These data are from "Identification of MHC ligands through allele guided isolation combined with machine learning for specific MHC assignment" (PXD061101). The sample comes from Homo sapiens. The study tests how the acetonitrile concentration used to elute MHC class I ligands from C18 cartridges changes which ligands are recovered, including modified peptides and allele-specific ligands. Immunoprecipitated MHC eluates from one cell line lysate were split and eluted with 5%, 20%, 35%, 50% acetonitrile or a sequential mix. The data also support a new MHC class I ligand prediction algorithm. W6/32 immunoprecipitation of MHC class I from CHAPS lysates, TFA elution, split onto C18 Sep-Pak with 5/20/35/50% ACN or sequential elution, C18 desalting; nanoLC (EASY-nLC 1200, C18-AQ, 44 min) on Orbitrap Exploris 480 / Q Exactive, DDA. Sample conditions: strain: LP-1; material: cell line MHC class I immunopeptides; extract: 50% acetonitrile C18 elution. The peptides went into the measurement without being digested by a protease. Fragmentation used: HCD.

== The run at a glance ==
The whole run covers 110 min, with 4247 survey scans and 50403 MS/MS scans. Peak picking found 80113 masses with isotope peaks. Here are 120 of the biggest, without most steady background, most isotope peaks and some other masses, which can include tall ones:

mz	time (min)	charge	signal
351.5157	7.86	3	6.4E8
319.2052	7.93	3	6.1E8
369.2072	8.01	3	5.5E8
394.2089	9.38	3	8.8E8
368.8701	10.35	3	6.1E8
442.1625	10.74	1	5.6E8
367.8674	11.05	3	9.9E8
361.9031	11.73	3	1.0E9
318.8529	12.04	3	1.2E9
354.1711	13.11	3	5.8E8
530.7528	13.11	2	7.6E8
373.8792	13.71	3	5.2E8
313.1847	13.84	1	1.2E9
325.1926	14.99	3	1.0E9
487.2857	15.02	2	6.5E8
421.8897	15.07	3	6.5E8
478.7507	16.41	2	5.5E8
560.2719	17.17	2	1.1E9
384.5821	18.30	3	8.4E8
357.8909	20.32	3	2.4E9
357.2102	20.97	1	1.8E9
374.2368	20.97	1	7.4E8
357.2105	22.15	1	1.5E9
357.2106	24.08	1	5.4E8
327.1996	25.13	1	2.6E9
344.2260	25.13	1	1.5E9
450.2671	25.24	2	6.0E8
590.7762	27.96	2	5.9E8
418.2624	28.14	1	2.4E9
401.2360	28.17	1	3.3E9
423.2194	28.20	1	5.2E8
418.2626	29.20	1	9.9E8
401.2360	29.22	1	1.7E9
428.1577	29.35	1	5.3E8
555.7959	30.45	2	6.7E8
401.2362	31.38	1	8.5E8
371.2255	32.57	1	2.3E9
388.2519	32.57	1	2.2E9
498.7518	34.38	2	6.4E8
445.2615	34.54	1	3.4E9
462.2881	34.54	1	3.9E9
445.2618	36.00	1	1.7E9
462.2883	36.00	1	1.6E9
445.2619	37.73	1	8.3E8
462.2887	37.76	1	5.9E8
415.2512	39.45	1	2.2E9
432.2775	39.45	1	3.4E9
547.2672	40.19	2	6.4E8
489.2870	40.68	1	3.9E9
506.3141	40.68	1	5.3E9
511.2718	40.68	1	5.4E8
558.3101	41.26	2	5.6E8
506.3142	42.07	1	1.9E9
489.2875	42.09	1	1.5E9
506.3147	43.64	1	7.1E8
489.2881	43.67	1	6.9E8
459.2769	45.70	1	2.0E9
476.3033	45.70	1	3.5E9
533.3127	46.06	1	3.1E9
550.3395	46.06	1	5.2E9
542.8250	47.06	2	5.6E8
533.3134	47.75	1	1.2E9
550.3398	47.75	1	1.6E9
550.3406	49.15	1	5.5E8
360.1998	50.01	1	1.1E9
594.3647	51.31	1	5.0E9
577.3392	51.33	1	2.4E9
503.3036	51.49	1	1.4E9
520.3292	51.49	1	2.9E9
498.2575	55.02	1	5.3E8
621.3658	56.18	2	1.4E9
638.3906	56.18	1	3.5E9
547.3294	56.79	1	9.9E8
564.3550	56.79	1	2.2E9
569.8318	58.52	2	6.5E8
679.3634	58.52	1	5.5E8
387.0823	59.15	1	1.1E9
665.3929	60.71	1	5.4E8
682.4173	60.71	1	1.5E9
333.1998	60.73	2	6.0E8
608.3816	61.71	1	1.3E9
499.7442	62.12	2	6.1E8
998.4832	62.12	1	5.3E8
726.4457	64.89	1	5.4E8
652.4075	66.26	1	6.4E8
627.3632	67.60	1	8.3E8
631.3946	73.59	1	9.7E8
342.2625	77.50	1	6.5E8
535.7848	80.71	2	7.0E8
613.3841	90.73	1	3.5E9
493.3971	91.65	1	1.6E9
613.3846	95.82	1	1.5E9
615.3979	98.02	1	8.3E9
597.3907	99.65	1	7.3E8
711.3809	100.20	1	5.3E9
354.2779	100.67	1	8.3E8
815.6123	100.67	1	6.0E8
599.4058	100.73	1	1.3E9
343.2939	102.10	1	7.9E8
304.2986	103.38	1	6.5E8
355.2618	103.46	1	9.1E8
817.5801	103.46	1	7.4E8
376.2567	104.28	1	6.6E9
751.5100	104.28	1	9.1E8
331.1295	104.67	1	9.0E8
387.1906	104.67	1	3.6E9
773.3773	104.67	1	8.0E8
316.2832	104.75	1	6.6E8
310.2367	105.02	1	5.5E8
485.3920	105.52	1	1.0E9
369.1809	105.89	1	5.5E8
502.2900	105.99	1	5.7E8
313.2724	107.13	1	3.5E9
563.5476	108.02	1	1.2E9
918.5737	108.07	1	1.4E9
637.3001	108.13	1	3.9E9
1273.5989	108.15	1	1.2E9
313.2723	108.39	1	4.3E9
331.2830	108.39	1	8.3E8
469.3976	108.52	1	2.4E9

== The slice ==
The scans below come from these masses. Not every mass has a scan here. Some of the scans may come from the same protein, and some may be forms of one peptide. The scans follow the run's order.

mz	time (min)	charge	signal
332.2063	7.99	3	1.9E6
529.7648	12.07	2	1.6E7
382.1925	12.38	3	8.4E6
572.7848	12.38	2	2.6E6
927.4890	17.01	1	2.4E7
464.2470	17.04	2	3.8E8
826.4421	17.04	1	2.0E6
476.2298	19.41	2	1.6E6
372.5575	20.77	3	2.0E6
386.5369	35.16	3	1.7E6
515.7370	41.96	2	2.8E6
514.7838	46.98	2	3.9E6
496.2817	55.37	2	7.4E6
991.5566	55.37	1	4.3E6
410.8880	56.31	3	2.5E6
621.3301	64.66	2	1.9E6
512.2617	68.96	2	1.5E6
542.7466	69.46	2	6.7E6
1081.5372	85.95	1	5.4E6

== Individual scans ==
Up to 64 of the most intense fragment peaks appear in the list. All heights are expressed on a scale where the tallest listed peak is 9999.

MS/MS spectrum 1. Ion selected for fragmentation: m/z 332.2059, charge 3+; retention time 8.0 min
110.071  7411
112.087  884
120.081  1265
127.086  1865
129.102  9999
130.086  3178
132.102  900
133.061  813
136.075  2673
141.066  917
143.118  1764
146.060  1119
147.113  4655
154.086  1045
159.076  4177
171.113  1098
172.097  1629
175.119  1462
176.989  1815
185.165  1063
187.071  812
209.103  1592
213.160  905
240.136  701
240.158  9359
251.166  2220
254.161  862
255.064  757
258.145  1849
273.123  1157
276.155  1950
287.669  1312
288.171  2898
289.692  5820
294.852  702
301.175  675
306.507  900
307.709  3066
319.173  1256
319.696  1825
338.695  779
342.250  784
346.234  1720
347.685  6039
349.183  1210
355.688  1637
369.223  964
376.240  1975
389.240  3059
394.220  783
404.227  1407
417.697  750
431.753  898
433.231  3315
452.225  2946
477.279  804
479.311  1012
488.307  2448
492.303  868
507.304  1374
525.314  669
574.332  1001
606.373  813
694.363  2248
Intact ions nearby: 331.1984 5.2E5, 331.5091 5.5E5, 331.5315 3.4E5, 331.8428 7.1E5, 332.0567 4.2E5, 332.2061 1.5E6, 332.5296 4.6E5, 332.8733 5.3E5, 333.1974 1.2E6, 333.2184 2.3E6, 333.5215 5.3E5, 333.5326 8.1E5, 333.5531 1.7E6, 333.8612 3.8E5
ID: HAKGIVLEK
Probability: 0.99
Assigned peaks: 147.113 [y1] | 276.155 [y2] | 389.240 [y3] | 488.307 [y4] | 209.103 [b2] | 394.220 [b4] | 507.304 [b5] | 606.373 [b6] | 129.102 [y1-H2O] | 130.086 [y1-NH3] | 258.145 [y2-H2O] | 479.311 [a5] | 110.071 [immonium H]

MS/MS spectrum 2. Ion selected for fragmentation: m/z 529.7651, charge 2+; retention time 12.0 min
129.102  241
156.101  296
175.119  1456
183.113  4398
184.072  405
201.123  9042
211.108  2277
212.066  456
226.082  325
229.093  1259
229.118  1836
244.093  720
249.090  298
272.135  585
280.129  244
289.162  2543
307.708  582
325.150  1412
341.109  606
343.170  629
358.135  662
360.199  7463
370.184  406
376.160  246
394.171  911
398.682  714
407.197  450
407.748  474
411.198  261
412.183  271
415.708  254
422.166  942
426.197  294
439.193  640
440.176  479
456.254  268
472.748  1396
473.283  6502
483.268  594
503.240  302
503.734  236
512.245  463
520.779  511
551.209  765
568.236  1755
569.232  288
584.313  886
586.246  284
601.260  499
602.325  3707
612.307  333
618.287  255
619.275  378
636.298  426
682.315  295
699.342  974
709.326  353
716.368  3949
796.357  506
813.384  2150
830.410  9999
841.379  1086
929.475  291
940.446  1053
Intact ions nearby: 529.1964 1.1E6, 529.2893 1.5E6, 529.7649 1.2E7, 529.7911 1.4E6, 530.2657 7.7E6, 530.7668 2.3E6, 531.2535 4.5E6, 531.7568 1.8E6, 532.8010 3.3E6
ID: EVNNELANR
Probability: 0.99
Assigned peaks: 175.119 [y1] | 289.162 [y2] | 360.199 [y3] | 473.283 [y4] | 602.325 [y5] | 716.368 [y6] | 830.410 [y7] | 415.708 [y7^2+] | 929.475 [y8] | 229.118 [b2] | 586.246 [b5] | 272.135 [y2-NH3] | 343.170 [y3-NH3] | 456.254 [y4-NH3] | 584.313 [y5-H2O] | 813.384 [y7-NH3] | 407.197 [y7-NH3^2+] | 211.108 [b2-H2O] | 325.150 [b3-H2O] | 439.193 [b4-H2O] | 440.176 [b4-NH3] | 568.236 [b5-H2O] | 201.123 [a2] | 226.082 [internal NE-H2O] | 229.093 [internal NN] | 244.093 [internal NE] | 358.135 [internal NNE]

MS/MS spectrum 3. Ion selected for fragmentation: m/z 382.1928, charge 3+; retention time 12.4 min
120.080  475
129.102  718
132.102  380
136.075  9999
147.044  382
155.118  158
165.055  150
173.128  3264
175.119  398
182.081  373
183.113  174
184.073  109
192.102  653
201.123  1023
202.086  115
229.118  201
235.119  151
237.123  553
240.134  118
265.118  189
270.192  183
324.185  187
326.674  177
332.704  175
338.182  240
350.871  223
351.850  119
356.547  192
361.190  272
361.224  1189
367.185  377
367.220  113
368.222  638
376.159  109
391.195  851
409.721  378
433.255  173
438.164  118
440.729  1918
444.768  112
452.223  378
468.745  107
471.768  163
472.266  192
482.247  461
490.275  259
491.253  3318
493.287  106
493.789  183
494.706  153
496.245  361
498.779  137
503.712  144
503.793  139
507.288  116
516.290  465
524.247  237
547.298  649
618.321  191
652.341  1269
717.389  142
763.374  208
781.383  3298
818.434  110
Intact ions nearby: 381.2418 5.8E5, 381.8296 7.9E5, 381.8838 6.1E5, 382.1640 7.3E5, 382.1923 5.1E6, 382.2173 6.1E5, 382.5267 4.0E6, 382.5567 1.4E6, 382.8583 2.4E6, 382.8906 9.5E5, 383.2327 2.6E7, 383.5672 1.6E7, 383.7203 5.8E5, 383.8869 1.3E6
ID: YTVEKREGY
Probability: 0.99
Assigned peaks: 182.081 [y1] | 524.247 [y4] | 652.341 [y5] | 326.674 [y5^2+] | 781.383 [y6] | 391.195 [y6^2+] | 440.729 [y7^2+] | 491.253 [y8^2+] | 265.118 [b2] | 482.247 [b8^2+] | 763.374 [y6-H2O] | 237.123 [a2] | 173.128 [internal TV-CO] | 183.113 [internal TV-H2O] | 201.123 [internal TV] | 229.118 [internal VE] | 136.075 [immonium Y]
Likely interfering peptide: RLYGGM[Oxidation]NYR, charge 3, m/z 382.52; its peaks: 175.119 [y1] | 270.192 [b2] | 338.182 [y2] | 433.255 [b3] | 452.223 [y3] | 490.275 [b4] | 547.298 [b5]

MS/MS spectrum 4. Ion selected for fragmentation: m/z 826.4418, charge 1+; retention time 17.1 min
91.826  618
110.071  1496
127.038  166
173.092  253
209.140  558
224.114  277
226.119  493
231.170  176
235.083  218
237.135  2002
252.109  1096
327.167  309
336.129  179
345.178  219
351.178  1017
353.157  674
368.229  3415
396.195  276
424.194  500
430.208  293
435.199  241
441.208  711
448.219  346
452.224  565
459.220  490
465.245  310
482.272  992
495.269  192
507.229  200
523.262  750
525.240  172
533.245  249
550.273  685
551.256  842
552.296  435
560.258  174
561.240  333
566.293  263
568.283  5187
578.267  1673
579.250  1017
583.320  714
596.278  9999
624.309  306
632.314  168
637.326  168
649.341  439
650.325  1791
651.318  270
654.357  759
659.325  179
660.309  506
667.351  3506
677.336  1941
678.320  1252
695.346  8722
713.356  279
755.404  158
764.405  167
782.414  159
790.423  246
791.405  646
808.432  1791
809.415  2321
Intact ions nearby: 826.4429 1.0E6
ID: ATATNHVL
Probability: 0.99
Assigned peaks: 231.170 [y2] | 368.229 [y3] | 482.272 [y4] | 583.320 [y5] | 654.357 [y6] | 755.404 [y7] | 173.092 [b2] | 345.178 [b4] | 459.220 [b5] | 596.278 [b6] | 695.346 [b7] | 465.245 [y4-NH3] | 566.293 [y5-NH3] | 637.326 [y6-NH3] | 327.167 [b4-H2O] | 441.208 [b5-H2O] | 578.267 [b6-H2O] | 579.250 [b6-NH3] | 677.336 [b7-H2O] | 678.320 [b7-NH3] | 568.283 [a6] | 667.351 [a7] | 808.432 [parent-H2O] | 809.415 [parent-NH3] | 209.140 [internal HV-CO] | 224.114 [internal NH-CO] | 237.135 [internal HV] | 252.109 [internal NH] | 351.178 [internal NHV] | 353.157 [internal TNH] | 424.194 [internal ATNH] | 452.224 [internal TNHV] | 110.071 [immonium H]

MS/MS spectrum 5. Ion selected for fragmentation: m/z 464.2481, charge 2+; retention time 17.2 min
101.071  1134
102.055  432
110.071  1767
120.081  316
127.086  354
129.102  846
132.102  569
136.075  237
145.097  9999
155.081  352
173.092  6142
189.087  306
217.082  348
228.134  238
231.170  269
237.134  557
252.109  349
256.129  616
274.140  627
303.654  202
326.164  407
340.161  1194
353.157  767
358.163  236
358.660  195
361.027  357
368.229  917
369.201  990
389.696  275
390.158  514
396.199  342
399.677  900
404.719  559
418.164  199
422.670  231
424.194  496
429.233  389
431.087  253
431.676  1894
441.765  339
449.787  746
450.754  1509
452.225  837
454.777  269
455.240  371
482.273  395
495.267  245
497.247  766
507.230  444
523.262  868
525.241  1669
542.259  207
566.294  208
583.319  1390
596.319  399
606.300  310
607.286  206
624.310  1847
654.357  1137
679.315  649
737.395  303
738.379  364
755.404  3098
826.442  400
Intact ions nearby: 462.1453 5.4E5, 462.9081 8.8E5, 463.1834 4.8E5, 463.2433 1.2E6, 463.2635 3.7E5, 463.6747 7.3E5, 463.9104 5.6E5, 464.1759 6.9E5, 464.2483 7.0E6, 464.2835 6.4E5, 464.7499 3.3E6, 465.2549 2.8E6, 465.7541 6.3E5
Compared with scan 4, this peptide measures about 101.05 Da heavier. Shared peaks include that scan's y2, y3, y4, y5, y6 and y7. Shifted by that mass: that scan's b2 to 274.140 (b3 here).
ID: TATATNHVL
Probability: 0.99
Assigned peaks: 132.102 [y1] | 231.170 [y2] | 368.229 [y3] | 482.273 [y4] | 583.319 [y5] | 654.357 [y6] | 755.404 [y7] | 826.442 [y8] | 173.092 [b2] | 274.140 [b3] | 566.294 [y5-NH3] | 737.395 [y7-H2O] | 738.379 [y7-NH3] | 369.201 [y7-H2O^2+] | 404.719 [y8-H2O^2+] | 155.081 [b2-H2O] | 256.129 [b3-H2O] | 542.259 [b6-H2O] | 679.315 [b7-H2O] | 340.161 [b7-H2O^2+] | 389.696 [b8-H2O^2+] | 145.097 [a2] | 455.240 [parent-H2O^2+] | 237.134 [internal HV] | 252.109 [internal NH] | 353.157 [internal TNH] | 424.194 [internal ATNH] | 452.225 [internal TNHV] | 110.071 [immonium H]

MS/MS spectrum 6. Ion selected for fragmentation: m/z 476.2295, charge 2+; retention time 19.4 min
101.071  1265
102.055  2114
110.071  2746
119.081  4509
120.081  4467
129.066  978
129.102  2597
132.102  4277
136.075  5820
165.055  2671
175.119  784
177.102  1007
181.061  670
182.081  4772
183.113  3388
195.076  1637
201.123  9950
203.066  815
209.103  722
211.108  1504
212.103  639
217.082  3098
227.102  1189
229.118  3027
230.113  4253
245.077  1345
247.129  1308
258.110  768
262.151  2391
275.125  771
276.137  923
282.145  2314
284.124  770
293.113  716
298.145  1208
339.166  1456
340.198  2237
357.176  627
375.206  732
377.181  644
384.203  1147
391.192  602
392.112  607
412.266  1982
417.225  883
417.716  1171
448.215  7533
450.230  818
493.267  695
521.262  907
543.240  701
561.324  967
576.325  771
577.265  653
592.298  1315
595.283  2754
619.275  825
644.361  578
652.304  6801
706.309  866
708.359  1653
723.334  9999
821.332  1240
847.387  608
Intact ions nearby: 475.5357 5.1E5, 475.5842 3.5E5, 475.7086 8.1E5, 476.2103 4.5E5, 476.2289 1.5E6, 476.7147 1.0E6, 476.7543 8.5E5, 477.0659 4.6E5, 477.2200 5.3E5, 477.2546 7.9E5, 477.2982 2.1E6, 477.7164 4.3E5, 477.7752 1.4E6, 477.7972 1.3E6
ID: EVAGFGESR
Probability: 0.99
Assigned peaks: 175.119 [y1] | 262.151 [y2] | 391.192 [y3] | 448.215 [y4] | 595.283 [y5] | 298.145 [y5^2+] | 652.304 [y6] | 229.118 [b2] | 357.176 [b4] | 706.309 [y7-NH3] | 211.108 [b2-H2O] | 282.145 [b3-H2O] | 339.166 [b4-H2O] | 102.055 [a1] | 201.123 [a2] | 101.071 [internal AG-CO] | 129.066 [internal AG] | 217.082 [internal ES] | 120.081 [immonium F]

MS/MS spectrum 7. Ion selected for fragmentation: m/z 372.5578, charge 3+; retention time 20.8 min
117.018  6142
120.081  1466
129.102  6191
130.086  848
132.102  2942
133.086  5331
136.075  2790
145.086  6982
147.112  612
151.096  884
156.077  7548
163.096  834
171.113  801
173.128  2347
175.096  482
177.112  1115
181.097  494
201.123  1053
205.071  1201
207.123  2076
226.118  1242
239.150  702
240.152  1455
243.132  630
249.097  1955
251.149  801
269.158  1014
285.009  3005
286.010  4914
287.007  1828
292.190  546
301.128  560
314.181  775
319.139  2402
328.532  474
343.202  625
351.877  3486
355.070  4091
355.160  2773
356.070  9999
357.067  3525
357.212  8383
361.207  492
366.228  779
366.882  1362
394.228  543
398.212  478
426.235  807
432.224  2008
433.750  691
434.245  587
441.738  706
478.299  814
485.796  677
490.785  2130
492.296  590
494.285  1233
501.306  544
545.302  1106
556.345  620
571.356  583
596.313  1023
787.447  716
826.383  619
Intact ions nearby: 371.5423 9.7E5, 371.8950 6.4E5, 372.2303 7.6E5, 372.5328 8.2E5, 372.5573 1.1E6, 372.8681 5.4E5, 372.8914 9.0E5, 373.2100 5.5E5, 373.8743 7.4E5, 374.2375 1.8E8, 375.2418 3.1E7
ID: KSLNKLLYH
Probability: 0.99
Assigned peaks: 156.077 [y1] | 319.139 [y2] | 432.224 [y3] | 787.447 [y6] | 394.228 [y6^2+] | 494.285 [y8^2+] | 571.356 [b5] | 301.128 [y2-H2O] | 426.235 [b4-NH3] | 366.882 [parent-NH3^3+] | 136.075 [immonium Y]

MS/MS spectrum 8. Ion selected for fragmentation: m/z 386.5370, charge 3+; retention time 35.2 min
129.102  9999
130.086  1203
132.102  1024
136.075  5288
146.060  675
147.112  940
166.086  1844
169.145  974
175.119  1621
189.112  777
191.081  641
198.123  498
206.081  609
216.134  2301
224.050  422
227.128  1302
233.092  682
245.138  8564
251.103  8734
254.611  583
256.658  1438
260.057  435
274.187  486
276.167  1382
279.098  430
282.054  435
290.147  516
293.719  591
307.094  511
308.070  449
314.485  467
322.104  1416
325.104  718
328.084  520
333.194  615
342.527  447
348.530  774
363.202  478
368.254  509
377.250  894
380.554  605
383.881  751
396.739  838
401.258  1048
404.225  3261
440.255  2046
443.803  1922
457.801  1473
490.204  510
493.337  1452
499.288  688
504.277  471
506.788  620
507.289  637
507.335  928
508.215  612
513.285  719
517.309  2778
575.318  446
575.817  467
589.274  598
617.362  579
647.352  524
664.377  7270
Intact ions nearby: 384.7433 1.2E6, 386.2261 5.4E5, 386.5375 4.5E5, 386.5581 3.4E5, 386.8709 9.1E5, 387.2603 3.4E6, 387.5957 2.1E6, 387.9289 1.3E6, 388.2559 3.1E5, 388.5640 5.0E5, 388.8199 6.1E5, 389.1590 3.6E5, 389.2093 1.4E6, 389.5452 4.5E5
ID: DYSKFIQTR
Probability: 0.99
Assigned peaks: 175.119 [y1] | 276.167 [y2] | 404.225 [y3] | 517.309 [y4] | 664.377 [y5] | 396.739 [y6^2+] | 440.255 [y7^2+] | 279.098 [b2] | 647.352 [y5-NH3] | 251.103 [a2] | 363.202 [internal SKF] | 136.075 [immonium Y]

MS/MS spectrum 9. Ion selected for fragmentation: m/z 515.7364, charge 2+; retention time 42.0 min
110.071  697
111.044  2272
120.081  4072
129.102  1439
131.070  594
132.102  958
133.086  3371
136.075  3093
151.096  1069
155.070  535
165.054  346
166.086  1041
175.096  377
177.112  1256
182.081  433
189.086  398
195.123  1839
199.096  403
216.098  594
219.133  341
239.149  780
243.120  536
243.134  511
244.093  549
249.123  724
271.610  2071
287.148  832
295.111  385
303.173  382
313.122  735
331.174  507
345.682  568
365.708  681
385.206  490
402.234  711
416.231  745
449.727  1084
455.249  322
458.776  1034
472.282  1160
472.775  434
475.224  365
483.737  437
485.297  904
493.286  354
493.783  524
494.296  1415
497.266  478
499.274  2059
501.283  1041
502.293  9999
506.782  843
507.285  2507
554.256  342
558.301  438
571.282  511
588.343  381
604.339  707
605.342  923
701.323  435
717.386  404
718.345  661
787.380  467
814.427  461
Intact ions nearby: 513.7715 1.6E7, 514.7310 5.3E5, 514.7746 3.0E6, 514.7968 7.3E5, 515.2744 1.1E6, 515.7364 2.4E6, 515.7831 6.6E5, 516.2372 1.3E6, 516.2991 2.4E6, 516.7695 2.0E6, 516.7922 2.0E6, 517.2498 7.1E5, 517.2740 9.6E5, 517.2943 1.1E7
ID: NEKQAFM[Oxidation]F
Probability: 0.90
Assigned peaks: 166.086 [y1] | 313.122 [y2] | 787.380 [y6] | 244.093 [b2] | 571.282 [b5] | 718.345 [b6] | 249.123 [y2-CH4SO] | 295.111 [y2-H2O] | 554.256 [b5-NH3] | 701.323 [b6-NH3] | 216.098 [a2] | 483.737 [parent-CH4SO^2+] | 120.081 [immonium F]

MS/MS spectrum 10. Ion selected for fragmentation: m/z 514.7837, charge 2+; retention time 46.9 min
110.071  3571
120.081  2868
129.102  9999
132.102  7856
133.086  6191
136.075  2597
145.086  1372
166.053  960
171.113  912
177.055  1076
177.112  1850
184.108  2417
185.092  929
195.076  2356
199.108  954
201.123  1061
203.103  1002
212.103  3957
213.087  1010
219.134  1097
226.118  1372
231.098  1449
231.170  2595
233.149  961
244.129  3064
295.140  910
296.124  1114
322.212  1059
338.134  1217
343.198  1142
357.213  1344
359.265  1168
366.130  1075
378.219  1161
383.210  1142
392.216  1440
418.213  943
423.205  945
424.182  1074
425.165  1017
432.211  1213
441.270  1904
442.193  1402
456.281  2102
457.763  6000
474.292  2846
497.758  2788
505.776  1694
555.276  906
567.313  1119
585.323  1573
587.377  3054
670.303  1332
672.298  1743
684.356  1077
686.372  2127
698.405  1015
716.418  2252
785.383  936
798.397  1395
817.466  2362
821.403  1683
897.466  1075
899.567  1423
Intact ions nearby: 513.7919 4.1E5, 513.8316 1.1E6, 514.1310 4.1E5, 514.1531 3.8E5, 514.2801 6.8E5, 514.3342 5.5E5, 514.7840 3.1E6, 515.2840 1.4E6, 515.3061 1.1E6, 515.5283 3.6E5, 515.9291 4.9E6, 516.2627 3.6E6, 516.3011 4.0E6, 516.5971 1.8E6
ID: NPTEIDKVL
Probability: 0.99
Assigned peaks: 132.102 [y1] | 231.170 [y2] | 359.265 [y3] | 474.292 [y4] | 587.377 [y5] | 716.418 [y6] | 817.466 [y7] | 457.763 [y8^2+] | 212.103 [b2] | 442.193 [b4] | 555.276 [b5] | 670.303 [b6] | 798.397 [b7] | 897.466 [b8] | 456.281 [y4-H2O] | 698.405 [y6-H2O] | 195.076 [b2-NH3] | 295.140 [b3-H2O] | 296.124 [b3-NH3] | 424.182 [b4-H2O] | 425.165 [b4-NH3] | 184.108 [a2] | 505.776 [parent-H2O^2+] | 171.113 [internal PT-CO] | 199.108 [internal PT] | 203.103 [internal TE-CO] | 213.087 [internal TE-H2O] | 231.098 [internal TE] | 244.129 [internal DK] | 343.198 [internal DKV] | 357.213 [internal IDK] | 684.356 [internal PTEIDK]

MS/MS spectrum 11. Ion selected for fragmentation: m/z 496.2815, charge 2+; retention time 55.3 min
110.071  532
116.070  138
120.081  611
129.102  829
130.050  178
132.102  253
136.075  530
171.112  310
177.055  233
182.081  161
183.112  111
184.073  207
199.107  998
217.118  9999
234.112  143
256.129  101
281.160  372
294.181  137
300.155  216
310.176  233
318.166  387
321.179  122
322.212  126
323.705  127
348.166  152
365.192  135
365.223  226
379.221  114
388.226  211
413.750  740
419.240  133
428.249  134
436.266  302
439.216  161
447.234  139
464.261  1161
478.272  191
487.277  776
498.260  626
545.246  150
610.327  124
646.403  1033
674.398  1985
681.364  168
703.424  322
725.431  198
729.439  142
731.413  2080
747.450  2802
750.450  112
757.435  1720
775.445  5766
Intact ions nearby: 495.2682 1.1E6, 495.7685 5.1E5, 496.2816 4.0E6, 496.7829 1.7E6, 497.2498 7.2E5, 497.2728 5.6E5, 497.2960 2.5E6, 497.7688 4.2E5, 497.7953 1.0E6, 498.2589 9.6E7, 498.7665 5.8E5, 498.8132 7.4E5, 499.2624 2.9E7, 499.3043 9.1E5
ID: [Gln->pyro-Glu]-QPRVPLTPT
Probability: 0.99
Assigned peaks: 217.118 [y2] | 318.166 [y3] | 365.192 [b3] | 464.261 [b4] | 281.160 [b5^2+] | 674.398 [b6] | 775.445 [b7] | 388.226 [b7^2+] | 199.107 [y2-H2O] | 300.155 [y3-H2O] | 348.166 [b3-NH3] | 447.234 [b4-NH3] | 757.435 [b7-H2O] | 379.221 [b7-H2O^2+] | 436.266 [a4] | 646.403 [a6] | 747.450 [a7] | 487.277 [parent-H2O^2+]

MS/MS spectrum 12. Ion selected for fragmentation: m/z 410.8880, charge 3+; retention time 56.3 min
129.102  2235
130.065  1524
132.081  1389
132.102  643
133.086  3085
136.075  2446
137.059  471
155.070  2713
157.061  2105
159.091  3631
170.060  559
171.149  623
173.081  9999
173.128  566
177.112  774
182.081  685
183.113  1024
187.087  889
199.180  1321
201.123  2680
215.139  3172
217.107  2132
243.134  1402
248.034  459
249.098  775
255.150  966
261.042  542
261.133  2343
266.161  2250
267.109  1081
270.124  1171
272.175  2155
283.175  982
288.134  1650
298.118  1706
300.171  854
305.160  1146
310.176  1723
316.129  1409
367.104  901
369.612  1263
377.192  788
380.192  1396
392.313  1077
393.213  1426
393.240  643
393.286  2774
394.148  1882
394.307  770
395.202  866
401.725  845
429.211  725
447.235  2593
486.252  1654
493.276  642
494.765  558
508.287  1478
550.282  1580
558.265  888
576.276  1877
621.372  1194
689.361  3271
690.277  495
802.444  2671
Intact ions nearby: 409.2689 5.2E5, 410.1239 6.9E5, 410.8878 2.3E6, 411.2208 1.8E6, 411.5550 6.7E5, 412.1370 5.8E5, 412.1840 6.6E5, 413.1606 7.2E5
ID: IEWLIEHKY
Probability: 0.99
Assigned peaks: 182.081 [y1] | 310.176 [y2] | 447.235 [y3] | 576.276 [y4] | 689.361 [y5] | 802.444 [y6] | 401.725 [y6^2+] | 494.765 [y7^2+] | 243.134 [b2] | 429.211 [b3] | 558.265 [y4-H2O] | 393.213 [y6-NH3^2+] | 486.252 [y7-NH3^2+] | 550.282 [y8-H2O^2+] | 215.139 [a2] | 377.192 [internal EHK-H2O] | 380.192 [internal IEH] | 395.202 [internal EHK] | 493.276 [internal LIEH] | 508.287 [internal IEHK] | 136.075 [immonium Y] | 159.091 [immonium W]

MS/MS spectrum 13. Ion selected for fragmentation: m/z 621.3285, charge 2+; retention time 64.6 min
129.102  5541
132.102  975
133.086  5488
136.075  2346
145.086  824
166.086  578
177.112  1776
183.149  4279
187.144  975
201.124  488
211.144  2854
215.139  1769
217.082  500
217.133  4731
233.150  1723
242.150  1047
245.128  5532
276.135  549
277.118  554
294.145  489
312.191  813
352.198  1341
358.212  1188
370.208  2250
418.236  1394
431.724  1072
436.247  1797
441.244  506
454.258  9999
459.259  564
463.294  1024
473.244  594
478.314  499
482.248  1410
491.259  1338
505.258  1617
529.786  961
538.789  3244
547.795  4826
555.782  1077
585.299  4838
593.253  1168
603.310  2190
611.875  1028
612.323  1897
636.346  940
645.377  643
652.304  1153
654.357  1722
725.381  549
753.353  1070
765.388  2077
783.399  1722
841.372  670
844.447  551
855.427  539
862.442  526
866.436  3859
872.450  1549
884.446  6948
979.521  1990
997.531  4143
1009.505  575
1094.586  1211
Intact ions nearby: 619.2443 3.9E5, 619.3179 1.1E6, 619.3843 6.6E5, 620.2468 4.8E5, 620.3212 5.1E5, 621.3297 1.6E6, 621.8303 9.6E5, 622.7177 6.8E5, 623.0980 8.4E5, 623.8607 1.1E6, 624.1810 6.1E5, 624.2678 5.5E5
ID: FPLTEGNLHTI
Probability: 0.99
Assigned peaks: 132.102 [y1] | 233.150 [y2] | 370.208 [y3] | 654.357 [y6] | 783.399 [y7] | 884.446 [y8] | 997.531 [y9] | 1094.586 [y10] | 547.795 [y10^2+] | 245.128 [b2] | 358.212 [b3] | 459.259 [b4] | 872.450 [b8] | 1009.505 [b9] | 505.258 [b9^2+] | 555.782 [b10^2+] | 215.139 [y2-H2O] | 352.198 [y3-H2O] | 636.346 [y6-H2O] | 765.388 [y7-H2O] | 866.436 [y8-H2O] | 979.521 [y9-H2O] | 538.789 [y10-H2O^2+] | 855.427 [b8-NH3] | 217.133 [a2] | 612.323 [parent-H2O^2+] | 183.149 [internal PL-CO] | 211.144 [internal PL] | 312.191 [internal PLT]

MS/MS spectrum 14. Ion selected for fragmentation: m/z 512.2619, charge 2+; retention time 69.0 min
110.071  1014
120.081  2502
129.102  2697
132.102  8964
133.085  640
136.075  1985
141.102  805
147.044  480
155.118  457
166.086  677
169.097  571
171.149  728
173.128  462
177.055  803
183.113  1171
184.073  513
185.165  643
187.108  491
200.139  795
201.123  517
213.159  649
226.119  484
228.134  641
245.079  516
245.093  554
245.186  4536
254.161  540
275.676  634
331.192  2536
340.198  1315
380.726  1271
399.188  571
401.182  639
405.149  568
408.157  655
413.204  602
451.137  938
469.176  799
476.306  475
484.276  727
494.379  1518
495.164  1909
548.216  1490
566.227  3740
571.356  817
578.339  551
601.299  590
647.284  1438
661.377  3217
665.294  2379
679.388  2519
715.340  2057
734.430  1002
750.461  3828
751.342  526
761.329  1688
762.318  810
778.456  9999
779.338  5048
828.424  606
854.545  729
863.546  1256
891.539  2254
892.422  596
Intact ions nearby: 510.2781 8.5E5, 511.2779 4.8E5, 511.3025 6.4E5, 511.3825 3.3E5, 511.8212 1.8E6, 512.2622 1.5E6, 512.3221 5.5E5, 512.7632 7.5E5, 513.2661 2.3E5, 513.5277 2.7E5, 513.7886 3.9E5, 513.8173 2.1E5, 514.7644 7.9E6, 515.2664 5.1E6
ID: M[Oxidation]PYGTVNLL
Probability: 0.99
Assigned peaks: 132.102 [y1] | 245.186 [y2] | 245.093 [b2] | 408.157 [b3] | 566.227 [b5] | 665.294 [b6] | 779.338 [b7] | 892.422 [b8] | 401.182 [b4-CH4SO] | 548.216 [b5-H2O] | 601.299 [b6-CH4SO] | 647.284 [b6-H2O] | 715.340 [b7-CH4SO] | 761.329 [b7-H2O] | 762.318 [b7-NH3] | 828.424 [b8-CH4SO] | 751.342 [a7] | 136.075 [immonium Y]

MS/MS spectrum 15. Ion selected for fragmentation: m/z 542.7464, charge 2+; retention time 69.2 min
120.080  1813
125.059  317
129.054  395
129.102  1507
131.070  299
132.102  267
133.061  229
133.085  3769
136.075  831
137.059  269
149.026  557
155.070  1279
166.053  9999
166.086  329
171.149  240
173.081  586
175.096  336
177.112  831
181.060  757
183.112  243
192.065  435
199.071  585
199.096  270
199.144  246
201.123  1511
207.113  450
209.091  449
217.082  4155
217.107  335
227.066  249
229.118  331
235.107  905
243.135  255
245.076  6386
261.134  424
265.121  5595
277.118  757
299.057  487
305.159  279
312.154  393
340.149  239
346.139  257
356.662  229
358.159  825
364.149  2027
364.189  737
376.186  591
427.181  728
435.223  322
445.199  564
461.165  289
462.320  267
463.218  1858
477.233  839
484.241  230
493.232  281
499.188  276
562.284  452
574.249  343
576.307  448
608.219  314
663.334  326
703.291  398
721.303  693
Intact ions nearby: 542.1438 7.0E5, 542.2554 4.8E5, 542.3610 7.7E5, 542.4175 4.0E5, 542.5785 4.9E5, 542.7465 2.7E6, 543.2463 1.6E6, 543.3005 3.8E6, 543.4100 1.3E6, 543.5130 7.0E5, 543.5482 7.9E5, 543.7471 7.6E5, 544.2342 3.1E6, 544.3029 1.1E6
ID: DEISFEVVM[Oxidation]
Probability: 0.99
Assigned peaks: 166.053 [y1] | 265.121 [y2] | 364.189 [y3] | 493.232 [y4] | 245.076 [b2] | 358.159 [b3] | 721.303 [b6] | 201.123 [y2-CH4SO] | 663.334 [y6-CH4SO] | 227.066 [b2-H2O] | 340.149 [b3-H2O] | 427.181 [b4-H2O] | 574.249 [b5-H2O] | 703.291 [b6-H2O] | 217.082 [a2] | 171.149 [internal VV-CO] | 199.144 [internal VV] | 207.113 [internal SF-CO] | 229.118 [internal EV] | 235.107 [internal SF] | 243.135 [internal EI] | 277.118 [internal FE] | 346.139 [internal SFE-H2O] | 364.149 [internal SFE] | 376.186 [internal FEV] | 463.218 [internal SFEV] | 477.233 [internal EISF] | 120.080 [immonium F]

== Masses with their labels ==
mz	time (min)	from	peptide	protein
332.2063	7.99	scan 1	HAKGIVLEK	RPS23
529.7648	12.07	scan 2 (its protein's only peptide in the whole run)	EVNNELANR	CYRIB (rests on one peptide)
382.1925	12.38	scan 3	YTVEKREGY	EDEM2
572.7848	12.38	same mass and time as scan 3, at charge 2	YTVEKREGY	EDEM2
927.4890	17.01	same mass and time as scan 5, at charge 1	TATATNHVL	RECQL
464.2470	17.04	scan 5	TATATNHVL	RECQL
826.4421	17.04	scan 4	ATATNHVL	RECQL
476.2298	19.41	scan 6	EVAGFGESR	CAD
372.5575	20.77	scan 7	KSLNKLLYH	LTN1
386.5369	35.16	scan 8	DYSKFIQTR	BRWD3
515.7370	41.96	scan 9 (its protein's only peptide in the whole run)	NEKQAFM[Oxidation]F	KIAA1586 (rests on one peptide)
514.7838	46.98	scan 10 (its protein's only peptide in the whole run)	NPTEIDKVL	ZNF337 (rests on one peptide)
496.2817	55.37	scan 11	[Gln->pyro-Glu]-QPRVPLTPT	TNS3
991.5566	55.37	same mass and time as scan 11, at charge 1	[Gln->pyro-Glu]-QPRVPLTPT	TNS3
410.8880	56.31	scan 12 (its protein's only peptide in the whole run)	IEWLIEHKY	CUL5 (rests on one peptide)
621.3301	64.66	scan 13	FPLTEGNLHTI	LTN1
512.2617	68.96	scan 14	M[Oxidation]PYGTVNLL	EDEM2
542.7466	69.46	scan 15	DEISFEVVM[Oxidation]	CAD
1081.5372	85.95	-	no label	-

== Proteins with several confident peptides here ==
- Scans 3 and 14: 2 peptides of ER degradation-enhancing alpha-mannosidase-like protein 2 (EDEM2, Q9BV94). These scans cover residues 171-179 and 359-367 of its 578 residues.
- Scans 4 and 5: 2 peptides of ATP-dependent DNA helicase Q1 (RECQL, P46063). These scans cover residues 254-262 of its 649 residues.
- Scans 6 and 15: 2 peptides of Multifunctional protein CAD (CAD, P27708). These scans cover residues 992-1000 and 1287-1295 of its 2225 residues.
- Scans 7 and 13: 2 peptides of E3 ubiquitin-protein ligase listerin (LTN1, O94822). These scans cover residues 1117-1127 and 1507-1515 of its 1766 residues.